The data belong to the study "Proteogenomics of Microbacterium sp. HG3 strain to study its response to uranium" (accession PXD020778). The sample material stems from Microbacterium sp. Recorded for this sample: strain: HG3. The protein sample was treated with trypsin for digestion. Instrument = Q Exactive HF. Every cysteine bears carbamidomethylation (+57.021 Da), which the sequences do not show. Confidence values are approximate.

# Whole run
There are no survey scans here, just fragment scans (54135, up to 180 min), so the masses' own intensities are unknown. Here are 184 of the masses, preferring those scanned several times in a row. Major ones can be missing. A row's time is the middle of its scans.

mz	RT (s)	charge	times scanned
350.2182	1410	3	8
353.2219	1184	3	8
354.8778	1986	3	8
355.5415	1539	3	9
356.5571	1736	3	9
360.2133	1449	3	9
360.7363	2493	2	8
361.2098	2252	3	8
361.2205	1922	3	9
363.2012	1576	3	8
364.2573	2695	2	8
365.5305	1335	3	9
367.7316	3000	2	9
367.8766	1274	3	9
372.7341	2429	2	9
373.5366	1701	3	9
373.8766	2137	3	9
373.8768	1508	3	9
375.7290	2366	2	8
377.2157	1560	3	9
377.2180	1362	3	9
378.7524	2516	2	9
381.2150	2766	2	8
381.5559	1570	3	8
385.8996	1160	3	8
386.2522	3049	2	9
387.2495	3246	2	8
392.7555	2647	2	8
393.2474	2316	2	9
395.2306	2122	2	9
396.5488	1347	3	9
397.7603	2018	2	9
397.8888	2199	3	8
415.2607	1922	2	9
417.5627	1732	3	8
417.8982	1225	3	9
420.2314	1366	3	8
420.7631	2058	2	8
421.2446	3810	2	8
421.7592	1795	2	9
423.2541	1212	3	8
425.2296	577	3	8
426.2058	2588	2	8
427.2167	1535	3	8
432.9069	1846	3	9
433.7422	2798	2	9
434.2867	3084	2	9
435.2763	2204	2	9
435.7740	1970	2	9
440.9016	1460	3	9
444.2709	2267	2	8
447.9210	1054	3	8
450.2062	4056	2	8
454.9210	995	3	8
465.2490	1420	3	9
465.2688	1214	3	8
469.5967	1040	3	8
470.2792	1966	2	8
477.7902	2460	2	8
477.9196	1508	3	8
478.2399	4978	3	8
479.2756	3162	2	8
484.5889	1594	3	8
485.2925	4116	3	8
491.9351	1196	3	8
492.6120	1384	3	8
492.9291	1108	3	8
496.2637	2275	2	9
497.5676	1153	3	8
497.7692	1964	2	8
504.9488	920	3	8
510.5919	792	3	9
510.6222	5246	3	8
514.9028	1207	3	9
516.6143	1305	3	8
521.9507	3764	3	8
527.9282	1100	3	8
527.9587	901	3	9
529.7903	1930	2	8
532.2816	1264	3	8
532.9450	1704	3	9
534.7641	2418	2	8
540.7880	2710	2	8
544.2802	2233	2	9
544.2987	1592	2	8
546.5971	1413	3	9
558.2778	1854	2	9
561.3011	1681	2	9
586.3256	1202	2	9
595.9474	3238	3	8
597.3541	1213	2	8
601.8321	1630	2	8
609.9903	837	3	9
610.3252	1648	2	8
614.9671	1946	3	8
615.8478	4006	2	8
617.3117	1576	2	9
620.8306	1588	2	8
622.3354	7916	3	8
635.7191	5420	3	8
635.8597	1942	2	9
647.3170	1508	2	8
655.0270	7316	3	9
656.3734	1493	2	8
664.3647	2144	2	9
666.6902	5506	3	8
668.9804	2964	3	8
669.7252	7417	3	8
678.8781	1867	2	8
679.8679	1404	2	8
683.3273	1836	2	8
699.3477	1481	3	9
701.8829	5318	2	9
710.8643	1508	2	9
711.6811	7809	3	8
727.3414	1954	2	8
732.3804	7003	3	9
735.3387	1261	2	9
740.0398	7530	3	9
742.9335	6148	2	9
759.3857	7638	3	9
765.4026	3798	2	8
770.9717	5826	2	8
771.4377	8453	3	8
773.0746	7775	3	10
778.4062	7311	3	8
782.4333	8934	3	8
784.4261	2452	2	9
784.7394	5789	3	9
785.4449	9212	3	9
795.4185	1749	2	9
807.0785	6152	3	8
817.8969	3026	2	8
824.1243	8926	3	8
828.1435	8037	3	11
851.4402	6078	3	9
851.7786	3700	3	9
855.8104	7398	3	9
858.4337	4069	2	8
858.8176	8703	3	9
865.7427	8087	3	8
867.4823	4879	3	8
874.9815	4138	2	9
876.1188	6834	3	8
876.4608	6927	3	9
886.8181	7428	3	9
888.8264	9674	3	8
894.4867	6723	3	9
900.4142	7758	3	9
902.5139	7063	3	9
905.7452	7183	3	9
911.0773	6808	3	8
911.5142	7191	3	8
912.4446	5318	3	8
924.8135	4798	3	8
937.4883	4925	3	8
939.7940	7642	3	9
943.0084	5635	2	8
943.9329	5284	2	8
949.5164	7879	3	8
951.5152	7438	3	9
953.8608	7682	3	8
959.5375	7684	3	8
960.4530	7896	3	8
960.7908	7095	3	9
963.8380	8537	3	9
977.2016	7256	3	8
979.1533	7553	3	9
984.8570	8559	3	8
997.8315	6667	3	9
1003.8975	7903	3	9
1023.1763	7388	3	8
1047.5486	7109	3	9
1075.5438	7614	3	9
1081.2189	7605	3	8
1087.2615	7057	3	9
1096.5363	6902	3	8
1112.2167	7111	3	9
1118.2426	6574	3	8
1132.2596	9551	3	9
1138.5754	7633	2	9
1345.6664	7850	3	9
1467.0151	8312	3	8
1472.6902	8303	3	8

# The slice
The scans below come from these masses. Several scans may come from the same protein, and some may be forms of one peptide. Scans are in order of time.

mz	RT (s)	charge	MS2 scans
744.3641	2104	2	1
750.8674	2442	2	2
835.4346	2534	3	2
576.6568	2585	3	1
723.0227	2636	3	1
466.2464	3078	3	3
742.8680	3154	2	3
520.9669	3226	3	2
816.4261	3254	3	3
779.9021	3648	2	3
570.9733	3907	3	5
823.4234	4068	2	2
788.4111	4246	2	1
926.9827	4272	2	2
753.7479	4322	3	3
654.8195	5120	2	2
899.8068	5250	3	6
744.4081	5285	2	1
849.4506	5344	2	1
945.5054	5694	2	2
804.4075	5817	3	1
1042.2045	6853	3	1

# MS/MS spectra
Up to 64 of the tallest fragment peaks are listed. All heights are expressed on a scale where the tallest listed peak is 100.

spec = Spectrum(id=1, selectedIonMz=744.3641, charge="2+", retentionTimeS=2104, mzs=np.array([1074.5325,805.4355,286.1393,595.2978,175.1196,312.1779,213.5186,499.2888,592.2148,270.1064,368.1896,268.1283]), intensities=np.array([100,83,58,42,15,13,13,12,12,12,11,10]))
Peak annotations: y1 175.1196, b3-H2O 268.1283, b3 286.1393, y2 312.1779, y5 595.2978, y7 805.4355, y10 1074.5325
Ranking:
1. DGLQPGDPLPGEHR | highly likely, 90%
Protein: GntR family transcriptional regulator (NMQ05_16110, A0ACD4B4S7, Microbacterium maritypicum)

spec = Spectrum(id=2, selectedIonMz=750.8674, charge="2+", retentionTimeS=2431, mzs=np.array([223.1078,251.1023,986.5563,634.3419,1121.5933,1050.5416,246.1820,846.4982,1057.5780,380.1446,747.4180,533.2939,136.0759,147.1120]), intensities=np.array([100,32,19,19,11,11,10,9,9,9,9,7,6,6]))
Peak annotations: imm(Y) 136.0759, y1 147.1120, a2 223.1078, y2 246.1820, b2 251.1023, b3 380.1446, y5 533.2939, y6 634.3419, y7 747.4180, y8 846.4982, y10-CH4SO 986.5563, y10 1050.5416, y11 1121.5933
Ranking:
1. SYEAGM[Oxidation]VLTGTEVK | almost certain, 99%
Protein: SsrA-binding protein SmpB (smpB, A0ACD4B9S3, Microbacterium maritypicum)

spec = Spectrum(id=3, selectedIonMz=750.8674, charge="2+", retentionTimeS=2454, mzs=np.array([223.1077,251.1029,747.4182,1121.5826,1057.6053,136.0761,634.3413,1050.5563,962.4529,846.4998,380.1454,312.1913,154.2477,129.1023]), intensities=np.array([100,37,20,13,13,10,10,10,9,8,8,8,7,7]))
Same precursor as scan 2 and at about the same time. Recurring here: that scan's b2, b3, y6, y7, y8, y10 and y11.
Peak annotations: y1-H2O 129.1023, imm(Y) 136.0761, a2 223.1077, b2 251.1029, b3 380.1454, y6 634.3413, y7 747.4182, y8 846.4998, y10 1050.5563, y11 1121.5826
Ranking:
1. SYEAGM[Oxidation]VLTGTEVK | highly likely, 90%
Protein: SsrA-binding protein SmpB (smpB, A0ACD4B9S3, Microbacterium maritypicum)

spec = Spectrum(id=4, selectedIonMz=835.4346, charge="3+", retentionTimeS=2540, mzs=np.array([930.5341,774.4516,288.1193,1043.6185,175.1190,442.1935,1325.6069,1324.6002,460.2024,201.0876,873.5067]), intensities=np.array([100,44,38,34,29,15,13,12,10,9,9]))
Peak annotations: y1 175.1190, int. AE 201.0876, b3 288.1193, b5-H2O 442.1935, b5 460.2024, y8 774.4516, y9 873.5067, y10 930.5341, y11 1043.6185, b13 1324.6002, b13 M+1 1325.6069
Ranking:
1. SAEATVATHEQAQHLGVSAGSALLR | highly likely, 90%
Protein: GntR family transcriptional regulator (NMQ05_16110, A0ACD4B4S7, Microbacterium maritypicum)

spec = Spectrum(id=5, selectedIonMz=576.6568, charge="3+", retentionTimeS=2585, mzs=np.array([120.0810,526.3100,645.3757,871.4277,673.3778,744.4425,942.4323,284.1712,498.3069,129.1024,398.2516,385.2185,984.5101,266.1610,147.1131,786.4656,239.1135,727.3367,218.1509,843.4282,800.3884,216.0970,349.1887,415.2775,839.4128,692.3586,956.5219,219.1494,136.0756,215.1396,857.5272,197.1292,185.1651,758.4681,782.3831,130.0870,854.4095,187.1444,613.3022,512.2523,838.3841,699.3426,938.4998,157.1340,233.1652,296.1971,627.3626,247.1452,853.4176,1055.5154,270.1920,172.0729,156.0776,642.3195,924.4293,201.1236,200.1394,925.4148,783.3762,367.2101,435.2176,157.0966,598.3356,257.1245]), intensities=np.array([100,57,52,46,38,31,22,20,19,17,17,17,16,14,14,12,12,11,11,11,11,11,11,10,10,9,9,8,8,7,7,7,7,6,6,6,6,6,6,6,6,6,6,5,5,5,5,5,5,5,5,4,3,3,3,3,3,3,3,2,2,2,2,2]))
Peak annotations: imm(F) 120.0810, y1-H2O 129.1024, y1-NH3 130.0870, y1 147.1131, int. IT-CO 187.1444, int. IT-H2O 197.1292, int. IT 215.1396, int. VF-CO 219.1494, int. TH 239.1135, int. VF 247.1452, y2-H2O 266.1610, y2 284.1712, y3-H2O 367.2101, y3 385.2185, b3 398.2516, y4 498.3069, y5-H2O 627.3626, b5 642.3195, y5 645.3757, b6 699.3426, y6 744.4425, b7-H2O 782.3831, b7-NH3 783.3762, b7 800.3884, a8 843.4282, b8-H2O 853.4176, b8-NH3 854.4095, y7 857.5272, b8 871.4277, a9 956.5219, b9 984.5101
Ranking:
1. QLRDEGTAIVFITHK | highly likely, 90%
Protein: ABC transporter ATP-binding protein (NMQ05_06235, A0ACD4B9D9, Microbacterium maritypicum)
Probable co-eluting peptide: RIQQFLSQNTYMAK, 3+, precursor 576.63. Ions: y2 218.1509, b2 270.1920, y3 349.1887, y4 512.2523, b4 526.3100, y5 613.3022, b5 673.3778, b6 786.4656, y8 942.4323, y9 1055.5154

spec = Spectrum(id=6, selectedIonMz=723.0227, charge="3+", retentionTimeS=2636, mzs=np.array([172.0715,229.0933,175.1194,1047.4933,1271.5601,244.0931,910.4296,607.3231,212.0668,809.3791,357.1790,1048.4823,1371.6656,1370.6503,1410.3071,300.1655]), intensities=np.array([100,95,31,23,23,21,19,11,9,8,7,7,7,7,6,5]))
Peak annotations: b2 172.0715, y1 175.1194, b3-NH3 212.0668, b3 229.0933, int. DGA 244.0931, int. DGAL 357.1790, y5 607.3231, y7 809.3791, y8 910.4296, y9 1047.4933, y12 1370.6503
Ranking:
1. NGGVDGALIVSHHTSDAFVDR | highly likely, 90%
Protein: LacI family DNA-binding transcriptional regulator (PWF71_02205, A0AAJ6AQX4, Microbacterium maritypicum)

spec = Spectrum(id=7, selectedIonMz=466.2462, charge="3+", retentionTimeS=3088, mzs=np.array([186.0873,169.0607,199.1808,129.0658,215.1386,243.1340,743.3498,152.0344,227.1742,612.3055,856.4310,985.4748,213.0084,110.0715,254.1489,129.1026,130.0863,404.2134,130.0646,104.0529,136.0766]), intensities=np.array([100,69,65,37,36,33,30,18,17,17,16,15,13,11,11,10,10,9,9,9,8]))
Peak annotations: imm(M) 104.0529, imm(H) 110.0715, int. AG 129.0658, y1-H2O 129.1026, y1-NH3 130.0863, b2-NH3 169.0607, b2 186.0873, int. LI-CO 199.1808, int. IE-CO 215.1386, int. LI 227.1742, int. IE 243.1340, y4 404.2134, y6 612.3055, y7 743.3498, y8 856.4310, y9 985.4748
Ranking:
1. GQLIEIMAHEAGK | almost certain, 99%

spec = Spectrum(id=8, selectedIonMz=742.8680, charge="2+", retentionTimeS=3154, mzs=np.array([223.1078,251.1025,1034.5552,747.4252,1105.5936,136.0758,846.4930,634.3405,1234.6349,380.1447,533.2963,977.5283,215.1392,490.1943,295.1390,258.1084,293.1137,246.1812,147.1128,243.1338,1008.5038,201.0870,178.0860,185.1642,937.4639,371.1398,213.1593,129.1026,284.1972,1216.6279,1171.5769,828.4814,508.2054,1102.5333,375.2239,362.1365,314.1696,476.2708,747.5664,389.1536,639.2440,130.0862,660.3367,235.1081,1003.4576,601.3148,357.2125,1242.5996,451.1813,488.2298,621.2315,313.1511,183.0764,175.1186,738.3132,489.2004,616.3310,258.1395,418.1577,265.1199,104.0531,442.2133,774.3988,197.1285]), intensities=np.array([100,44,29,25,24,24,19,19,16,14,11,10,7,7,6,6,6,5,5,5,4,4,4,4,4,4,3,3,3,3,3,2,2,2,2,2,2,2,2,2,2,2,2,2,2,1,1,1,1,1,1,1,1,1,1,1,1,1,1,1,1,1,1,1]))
Compared with scan 2, the neutral mass is about 16.00 Da lighter. Shared peaks include that scan's b2, b3, y1, y2, y5, y6, y7 and y8. Shifted by that mass: that scan's y10 to 1034.5552, y11 to 1105.5936.
Peak annotations: imm(M) 104.0531, y1-H2O 129.1026, y1-NH3 130.0862, imm(Y) 136.0758, y1 147.1128, int. EA-H2O 183.0764, int. VL-CO 185.1642, int. LT-H2O 197.1285, int. EA 201.0870, int. VL 213.1593, int. LT 215.1392, a2 223.1078, y2 246.1812, b2 251.1025, int. EAG 258.1084, int. YE-CO 265.1199, int. YE 293.1137, y3-H2O 357.2125, b3-H2O 362.1365, y3 375.2239, b3 380.1447, b4 451.1813, y4 476.2708, b5-H2O 490.1943, b5 508.2054, y5 533.2963, y6-H2O 616.3310, b6-H2O 621.2315, y6 634.3405, b6 639.2440, b7 738.3132, y7 747.4252, y8-H2O 828.4814, y8 846.4930, y9 977.5283, y10 1034.5552, y11 1105.5936, y12-H2O 1216.6279, y12 1234.6349
Ranking:
1. SYEAGMVLTGTEVK | almost certain, 99%
Protein: SsrA-binding protein SmpB (smpB, A0ACD4B9S3, Microbacterium maritypicum)
Probable co-eluting peptide: ELAYAYQLEEQK, 2+, precursor 742.87. Ions: b2 243.1338, b3 314.1696, y6 774.3988, y7 937.4639, y8 1008.5038, y10 1242.5996

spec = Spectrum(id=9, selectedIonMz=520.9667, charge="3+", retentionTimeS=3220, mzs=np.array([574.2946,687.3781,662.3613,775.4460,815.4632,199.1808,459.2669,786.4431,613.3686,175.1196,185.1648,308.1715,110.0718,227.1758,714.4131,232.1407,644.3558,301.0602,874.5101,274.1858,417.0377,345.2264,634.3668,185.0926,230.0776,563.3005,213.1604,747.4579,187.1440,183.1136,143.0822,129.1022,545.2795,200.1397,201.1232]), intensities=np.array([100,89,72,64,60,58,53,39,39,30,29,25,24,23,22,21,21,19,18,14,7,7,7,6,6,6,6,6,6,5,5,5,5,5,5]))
Peak annotations: imm(H) 110.0718, y1 175.1196, int. TV-H2O 183.1136, int. VI-CO 185.1648, int. TV 201.1232, int. VI 213.1604, int. DN 230.0776, y2 232.1407, b3 308.1715, y3 345.2264, y4 459.2669, b6-H2O 545.2795, y5 574.2946, a7 634.3668, b7-H2O 644.3558, b7 662.3613, y6 687.3781, b8 775.4460, y7 786.4431, b9 874.5101
Ranking:
1. LGHPGTVIVLDNIGR | almost certain, 99%

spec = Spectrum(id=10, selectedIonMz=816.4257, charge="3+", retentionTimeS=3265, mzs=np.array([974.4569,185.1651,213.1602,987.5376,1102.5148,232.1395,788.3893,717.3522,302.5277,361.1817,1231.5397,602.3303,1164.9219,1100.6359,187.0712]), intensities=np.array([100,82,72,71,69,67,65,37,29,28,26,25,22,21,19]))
Peak annotations: a2 185.1651, int. EG 187.0712, b2 213.1602, y2 232.1395, y3 361.1817, y5 602.3303, b9 987.5376, b10 1100.6359
Ranking:
1. VIVTKDETTIVEGAGEAEQIEGR with an M+3 precursor | highly likely, 90%

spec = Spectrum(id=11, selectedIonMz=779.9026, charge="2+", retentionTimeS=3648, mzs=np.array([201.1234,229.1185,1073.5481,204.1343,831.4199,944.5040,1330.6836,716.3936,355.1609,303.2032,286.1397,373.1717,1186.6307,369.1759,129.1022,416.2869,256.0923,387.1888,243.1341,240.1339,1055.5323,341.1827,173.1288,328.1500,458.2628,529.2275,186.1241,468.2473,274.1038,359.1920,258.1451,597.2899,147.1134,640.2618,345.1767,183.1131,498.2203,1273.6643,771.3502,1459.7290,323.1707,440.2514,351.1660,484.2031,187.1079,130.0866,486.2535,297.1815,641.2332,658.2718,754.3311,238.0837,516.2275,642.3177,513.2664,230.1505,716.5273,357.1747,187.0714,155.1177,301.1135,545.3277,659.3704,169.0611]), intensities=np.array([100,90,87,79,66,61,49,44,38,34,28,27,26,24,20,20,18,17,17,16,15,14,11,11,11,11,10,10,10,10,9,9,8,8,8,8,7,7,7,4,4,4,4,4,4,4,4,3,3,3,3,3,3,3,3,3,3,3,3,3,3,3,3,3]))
Peak annotations: y1-H2O 129.1022, y1-NH3 130.0866, y1 147.1134, int. EG-H2O 169.0611, y2-H2O 186.1241, int. EG 187.0714, y2-NH3 187.1079, a2 201.1234, y2 204.1343, b2 229.1185, int. IE 243.1341, int. EGS-H2O 256.0923, a3 258.1451, int. EGS 274.1038, b3 286.1397, int. GNE 301.1135, y3 303.2032, a4 345.1767, b4-H2O 355.1609, int. NEL 357.1747, b4 373.1717, int. EGSI 387.1888, y4 416.2869, a5 458.2628, b5-H2O 468.2473, b5 486.2535, y5 545.3277, b6-H2O 597.2899, y6 659.3704, y7 716.3936, y8 831.4199, y9 944.5040, y10-H2O 1055.5323, y10 1073.5481, y11 1186.6307, y12 1273.6643, y13 1330.6836, y14 1459.7290
Ranking:
1. VEGSIELDGNELVGK | almost certain, 99%
Protein: ABC transporter ATP-binding protein (NMQ05_06235, A0ACD4B9D9, Microbacterium maritypicum)

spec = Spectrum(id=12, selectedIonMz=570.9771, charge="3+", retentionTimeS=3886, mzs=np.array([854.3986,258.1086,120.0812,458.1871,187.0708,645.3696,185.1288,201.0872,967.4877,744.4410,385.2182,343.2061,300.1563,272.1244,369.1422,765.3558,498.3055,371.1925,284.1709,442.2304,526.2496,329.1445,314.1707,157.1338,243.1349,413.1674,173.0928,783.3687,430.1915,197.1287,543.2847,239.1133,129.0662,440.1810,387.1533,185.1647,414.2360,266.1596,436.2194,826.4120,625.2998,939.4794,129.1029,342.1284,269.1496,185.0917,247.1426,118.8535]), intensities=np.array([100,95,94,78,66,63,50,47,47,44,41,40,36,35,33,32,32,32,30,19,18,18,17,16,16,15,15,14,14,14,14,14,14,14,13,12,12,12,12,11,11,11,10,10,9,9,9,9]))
Relative to scan 5, this peptide measures about 17.04 Da lighter. Recurring here: scan 5's y2, y3, y4, y5 and y6. Moved by the same mass: scan 5's b8 to 854.3986, b9 to 967.4877.
Peak annotations: imm(F) 120.0812, y1-H2O 129.1029, a2 197.1287, y2-H2O 266.1596, y2 284.1709, y3 385.2182, y4 498.3055, b5 625.2998, y5 645.3696, y6 744.4410, b7-H2O 765.3558, b7 783.3687, a8 826.4120, b8 854.3986, b9 967.4877
Ranking:
1. [Gln->pyro-Glu]-QLRDEGTAIVFITHK | almost certain, 99%
Protein: ABC transporter ATP-binding protein (NMQ05_06235, A0ACD4B9D9, Microbacterium maritypicum)

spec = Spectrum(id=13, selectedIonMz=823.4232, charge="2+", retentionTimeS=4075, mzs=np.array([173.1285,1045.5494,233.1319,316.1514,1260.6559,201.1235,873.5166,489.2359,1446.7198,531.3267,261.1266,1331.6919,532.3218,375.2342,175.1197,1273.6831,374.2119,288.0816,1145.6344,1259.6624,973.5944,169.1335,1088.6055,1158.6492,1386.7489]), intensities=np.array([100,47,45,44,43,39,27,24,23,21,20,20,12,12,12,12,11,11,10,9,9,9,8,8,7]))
Peak annotations: a2 173.1285, y1 175.1197, b2 201.1235, int. N[Deamidated]GD 288.0816, b3 316.1514, y3 375.2342, y5 531.3267, y8 873.5166, y12 1259.6624
Ranking:
1. SIDAN[Deamidated]GDVTLQGVSLR | more likely than not, 65%
2. SIDANGDVTLQ[Deamidated]GVSLR | less likely, 5%
3. something else | less likely, 30%
Same sequence; the site is what is uncertain.
Protein: adenosine deaminase (add1, A0A4Y4B7Y2, Microbacterium maritypicum), if the peptide is right

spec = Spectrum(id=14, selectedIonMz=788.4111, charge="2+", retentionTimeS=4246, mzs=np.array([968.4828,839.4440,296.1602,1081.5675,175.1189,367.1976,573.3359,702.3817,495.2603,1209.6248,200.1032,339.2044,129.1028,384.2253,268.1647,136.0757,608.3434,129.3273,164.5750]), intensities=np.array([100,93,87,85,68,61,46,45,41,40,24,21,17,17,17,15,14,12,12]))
Peak annotations: y1 175.1189, int. AQ 200.1032, a3 268.1647, b3 296.1602, a4 339.2044, b4 367.1976, int. ALAQ 384.2253, b5 495.2603, y5 573.3359, b6 608.3434, y6 702.3817, y7 839.4440, y8 968.4828, y9 1081.5675, y10 1209.6248
Ranking:
1. [Gln->pyro-Glu]-QALAQLEHEGLVER | almost certain, 99%
Protein: GntR family transcriptional regulator (NMQ05_16110, A0ACD4B4S7, Microbacterium maritypicum)

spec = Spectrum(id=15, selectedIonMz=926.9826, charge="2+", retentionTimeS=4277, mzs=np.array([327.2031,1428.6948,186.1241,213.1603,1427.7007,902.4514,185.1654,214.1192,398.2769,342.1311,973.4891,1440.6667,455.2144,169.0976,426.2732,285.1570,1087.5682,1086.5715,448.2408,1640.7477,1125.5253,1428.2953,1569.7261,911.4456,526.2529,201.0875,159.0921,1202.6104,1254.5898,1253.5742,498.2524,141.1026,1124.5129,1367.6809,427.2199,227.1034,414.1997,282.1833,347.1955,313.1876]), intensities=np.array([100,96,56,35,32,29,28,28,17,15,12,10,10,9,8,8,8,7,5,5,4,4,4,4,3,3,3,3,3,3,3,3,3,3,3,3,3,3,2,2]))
Peak annotations: int. AP-CO 141.1026, int. AP 169.0976, a2 185.1654, int. VN-CO 186.1241, int. AE 201.0875, b2 213.1603, int. VN 214.1192, int. PE 227.1034, int. LAP 282.1833, int. VNV 313.1876, b3 327.2031, int. PED 342.1311, y3 347.1955, a4 398.2769, b4 426.2732, y4 448.2408, int. PEDL 455.2144, int. PEDLA 526.2529, y8 902.4514, y9 973.4891, y10 1086.5715, y10 M+1 1087.5682, y13 1427.7007
Ranking:
1. IVNVPEDLAPDELTAEK | almost certain, 99%

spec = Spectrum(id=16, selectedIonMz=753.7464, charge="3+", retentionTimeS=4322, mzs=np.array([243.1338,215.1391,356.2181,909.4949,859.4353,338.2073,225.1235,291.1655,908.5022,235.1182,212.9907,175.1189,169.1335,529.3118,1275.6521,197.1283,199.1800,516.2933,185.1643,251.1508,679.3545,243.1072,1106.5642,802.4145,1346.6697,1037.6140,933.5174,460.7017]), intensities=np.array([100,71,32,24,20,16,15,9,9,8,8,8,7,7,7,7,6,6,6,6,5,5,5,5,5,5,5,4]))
Peak annotations: int. PV-CO 169.1335, int. PV 197.1283, a2 215.1391, b2-H2O 225.1235, int. PH 235.1182, b2 243.1338, int. HL 251.1508, y3 291.1655, b3-H2O 338.2073, b3 356.2181, int. PPHLA 516.2933, int. PPHLAY 679.3545, y8 802.4145, y9 859.4353, y13 1275.6521, y14 1346.6697
Ranking:
1. ELIIPPHLAYGPVGGGHFLSGK | highly likely, 90%

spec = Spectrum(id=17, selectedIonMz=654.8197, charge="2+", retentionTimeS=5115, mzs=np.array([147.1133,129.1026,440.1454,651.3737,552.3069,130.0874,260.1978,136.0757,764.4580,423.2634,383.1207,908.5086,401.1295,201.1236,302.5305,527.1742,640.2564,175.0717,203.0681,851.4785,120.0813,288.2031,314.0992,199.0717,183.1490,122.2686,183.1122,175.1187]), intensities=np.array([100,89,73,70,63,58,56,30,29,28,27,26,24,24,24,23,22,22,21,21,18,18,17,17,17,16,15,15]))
Peak annotations: y1-H2O 129.1026, y1-NH3 130.0874, imm(Y) 136.0757, y1 147.1133, int. SD-CO 175.0717, int. SL-H2O 183.1122, b2 199.0717, int. SL 201.1236, int. SD 203.0681, y2 260.1978, b3 314.0992, b4-H2O 383.1207, b4 401.1295, y3 423.2634, b5-H2O 440.1454, b6-H2O 527.1742, y4 552.3069, b7-H2O 640.2564, y5 651.3737, y6 764.4580, y8 908.5086
Ranking:
1. [Gln->pyro-Glu]-QSDSGSLVEYLK | almost certain, 99%
Protein: adenosine deaminase (add1, A0A4Y4B7Y2, Microbacterium maritypicum)

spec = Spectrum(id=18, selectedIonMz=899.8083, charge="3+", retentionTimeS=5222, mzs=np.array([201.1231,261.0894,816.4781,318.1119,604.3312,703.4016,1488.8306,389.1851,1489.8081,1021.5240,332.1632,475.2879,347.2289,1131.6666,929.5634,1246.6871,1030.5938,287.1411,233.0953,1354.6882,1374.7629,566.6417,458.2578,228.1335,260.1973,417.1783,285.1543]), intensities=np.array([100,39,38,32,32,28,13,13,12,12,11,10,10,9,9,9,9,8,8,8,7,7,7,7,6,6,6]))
Peak annotations: b2 201.1231, int. VQ 228.1335, int. ME-CO 233.0953, y2 260.1973, int. ME 261.0894, int. GVQ 285.1543, int. MEG 318.1119, b3 332.1632, y3 347.2289, int. MEGV 417.1783, y4-NH3 458.2578, y4 475.2879, y5 604.3312, y6 703.4016, y7 816.4781, y8 929.5634, y10 1131.6666, y11 1246.6871, y12 1374.7629, y13 1488.8306
Ranking:
1. SIMEGVQYSTINKDTTLLVEQSIK | almost certain, 99%

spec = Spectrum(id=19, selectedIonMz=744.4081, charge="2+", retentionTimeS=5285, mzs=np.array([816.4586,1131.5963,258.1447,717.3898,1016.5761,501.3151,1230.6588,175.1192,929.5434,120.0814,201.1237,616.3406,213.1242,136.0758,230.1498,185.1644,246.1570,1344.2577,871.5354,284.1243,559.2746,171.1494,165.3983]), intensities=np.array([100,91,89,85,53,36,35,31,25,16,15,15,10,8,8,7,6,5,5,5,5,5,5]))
Peak annotations: y1 175.1192, int. SL 201.1237, a3 230.1498, y2 246.1570, b3 258.1447, y5 501.3151, b6 559.2746, y6 616.3406, y7 717.3898, y8 816.4586, y9 929.5434, y10 1016.5761, y11 1131.5963, y12 1230.6588
Ranking:
1. SGIVDSLVTDAALAR | almost certain, 99%

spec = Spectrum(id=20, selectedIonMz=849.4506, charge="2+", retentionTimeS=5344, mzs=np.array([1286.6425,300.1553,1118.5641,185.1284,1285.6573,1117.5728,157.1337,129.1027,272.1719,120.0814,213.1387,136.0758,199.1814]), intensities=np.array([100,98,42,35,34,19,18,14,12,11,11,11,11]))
Peak annotations: imm(F) 120.0814, a2 157.1337, b2 185.1284, b3 300.1553, y10 1117.5728, y12 1285.6573
Ranking:
1. ALDLPAPFAAEQDLAR | highly likely, 90%

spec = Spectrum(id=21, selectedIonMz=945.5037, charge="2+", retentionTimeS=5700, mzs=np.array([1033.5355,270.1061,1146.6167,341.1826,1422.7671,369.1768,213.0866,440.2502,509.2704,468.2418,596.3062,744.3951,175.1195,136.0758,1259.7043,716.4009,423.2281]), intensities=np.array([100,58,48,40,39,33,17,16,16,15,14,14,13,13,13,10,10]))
Peak annotations: imm(Y) 136.0758, int. PD 213.0866, b3 270.1061, a4 341.1826, b4 369.1768, a5 440.2502, b5 468.2418, y4 509.2704, int. PDQLAA 596.3062, a7 716.4009, b7 744.3951, y9 1033.5355, y10 1146.6167, y11 1259.7043, y12 1422.7671
Ranking:
1. GPDVVYLIPDQLAAYQK | highly likely, 90%
Protein: Sugar ABC transporter substrate-binding protein (F6W70_15995, A0AAD3X1B2, Microbacterium maritypicum)

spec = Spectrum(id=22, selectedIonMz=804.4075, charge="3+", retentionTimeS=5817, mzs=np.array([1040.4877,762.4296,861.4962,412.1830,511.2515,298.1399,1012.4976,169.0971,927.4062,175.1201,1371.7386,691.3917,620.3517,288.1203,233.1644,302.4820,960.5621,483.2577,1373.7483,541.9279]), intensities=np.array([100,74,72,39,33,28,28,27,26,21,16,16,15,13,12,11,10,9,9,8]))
Peak annotations: int. PA 169.0971, y1 175.1201, int. PAE 298.1399, int. PAEN 412.1830, int. PAENV 511.2515, y5 620.3517, y6 691.3917, y7 762.4296, y8 861.4962, b7 927.4062, y9 960.5621, a8 1012.4976, b8 1040.4877, y13 1371.7386
Ranking:
1. FREMEYAIPAENVVAAFQAVR | highly likely, 90%

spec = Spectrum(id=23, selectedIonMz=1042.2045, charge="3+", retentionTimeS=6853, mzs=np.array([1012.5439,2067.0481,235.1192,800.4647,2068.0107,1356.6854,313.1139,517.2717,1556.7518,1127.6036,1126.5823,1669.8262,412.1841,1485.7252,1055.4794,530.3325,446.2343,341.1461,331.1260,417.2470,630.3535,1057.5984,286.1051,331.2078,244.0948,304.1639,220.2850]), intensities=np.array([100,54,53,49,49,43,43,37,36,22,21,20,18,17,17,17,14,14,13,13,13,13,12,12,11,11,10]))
Peak annotations: int. PH 235.1192, b3 244.0948, y2 304.1639, b4-H2O 313.1139, b4 331.1260, int. ENP 341.1461, b5-H2O 412.1841, y4 446.2343, y5 517.2717, y6 630.3535, y8 800.4647, y10 1012.5439, y11 1126.5823, y13 1356.6854, y14 1485.7252, y15 1556.7518, y16 1669.8262, y19 2067.0481
Ranking:
1. GDASVGFVLLVPHYLAETENPDAVIAAAER | highly likely, 90%

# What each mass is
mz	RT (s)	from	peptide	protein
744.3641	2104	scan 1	DGLQPGDPLPGEHR	GntR family transcriptional regulator (A0ACD4B4S7)
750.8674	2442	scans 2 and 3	SYEAGM[Oxidation]VLTGTEVK	smpB
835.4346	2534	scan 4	SAEATVATHEQAQHLGVSAGSALLR	GntR family transcriptional regulator (A0ACD4B4S7)
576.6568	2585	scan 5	QLRDEGTAIVFITHK	ABC transporter ATP-binding protein (A0ACD4B9D9)
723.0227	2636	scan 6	NGGVDGALIVSHHTSDAFVDR	LacI family DNA-binding transcriptional regulator (A0AAJ6AQX4)
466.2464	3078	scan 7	GQLIEIMAHEAGK	-
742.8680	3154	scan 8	SYEAGMVLTGTEVK	smpB
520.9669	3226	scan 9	LGHPGTVIVLDNIGR	-
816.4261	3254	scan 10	VIVTKDETTIVEGAGEAEQIEGR with an M+3 precursor	-
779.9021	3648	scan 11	VEGSIELDGNELVGK	ABC transporter ATP-binding protein (A0ACD4B9D9)
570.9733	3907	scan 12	[Gln->pyro-Glu]-QLRDEGTAIVFITHK	ABC transporter ATP-binding protein (A0ACD4B9D9)
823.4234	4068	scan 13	SIDAN[Deamidated]GDVTLQGVSLR (uncertain)	add1, if the peptide is right
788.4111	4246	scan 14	[Gln->pyro-Glu]-QALAQLEHEGLVER	GntR family transcriptional regulator (A0ACD4B4S7)
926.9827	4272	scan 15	IVNVPEDLAPDELTAEK	-
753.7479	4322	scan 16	ELIIPPHLAYGPVGGGHFLSGK	-
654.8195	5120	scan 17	[Gln->pyro-Glu]-QSDSGSLVEYLK	add1
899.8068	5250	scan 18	SIMEGVQYSTINKDTTLLVEQSIK	-
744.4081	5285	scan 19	SGIVDSLVTDAALAR	-
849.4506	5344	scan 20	ALDLPAPFAAEQDLAR	-
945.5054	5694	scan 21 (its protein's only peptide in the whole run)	GPDVVYLIPDQLAAYQK	Sugar ABC transporter substrate-binding protein (A0AAD3X1B2) (rests on one peptide)
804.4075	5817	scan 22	FREMEYAIPAENVVAAFQAVR	-
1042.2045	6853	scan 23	GDASVGFVLLVPHYLAETENPDAVIAAAER	-

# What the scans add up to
- Scans 1, 4 and 14: 3 peptides of GntR family transcriptional regulator (NMQ05_16110, A0ACD4B4S7, Microbacterium maritypicum). These scans cover residues 31-44, 58-71 and 190-214 of its 270 residues.
- Scans 5, 11 and 12: 2 peptides of ABC transporter ATP-binding protein (NMQ05_06235, A0ACD4B9D9, Microbacterium maritypicum). These scans cover residues 184-198 and 308-322 of its 504 residues.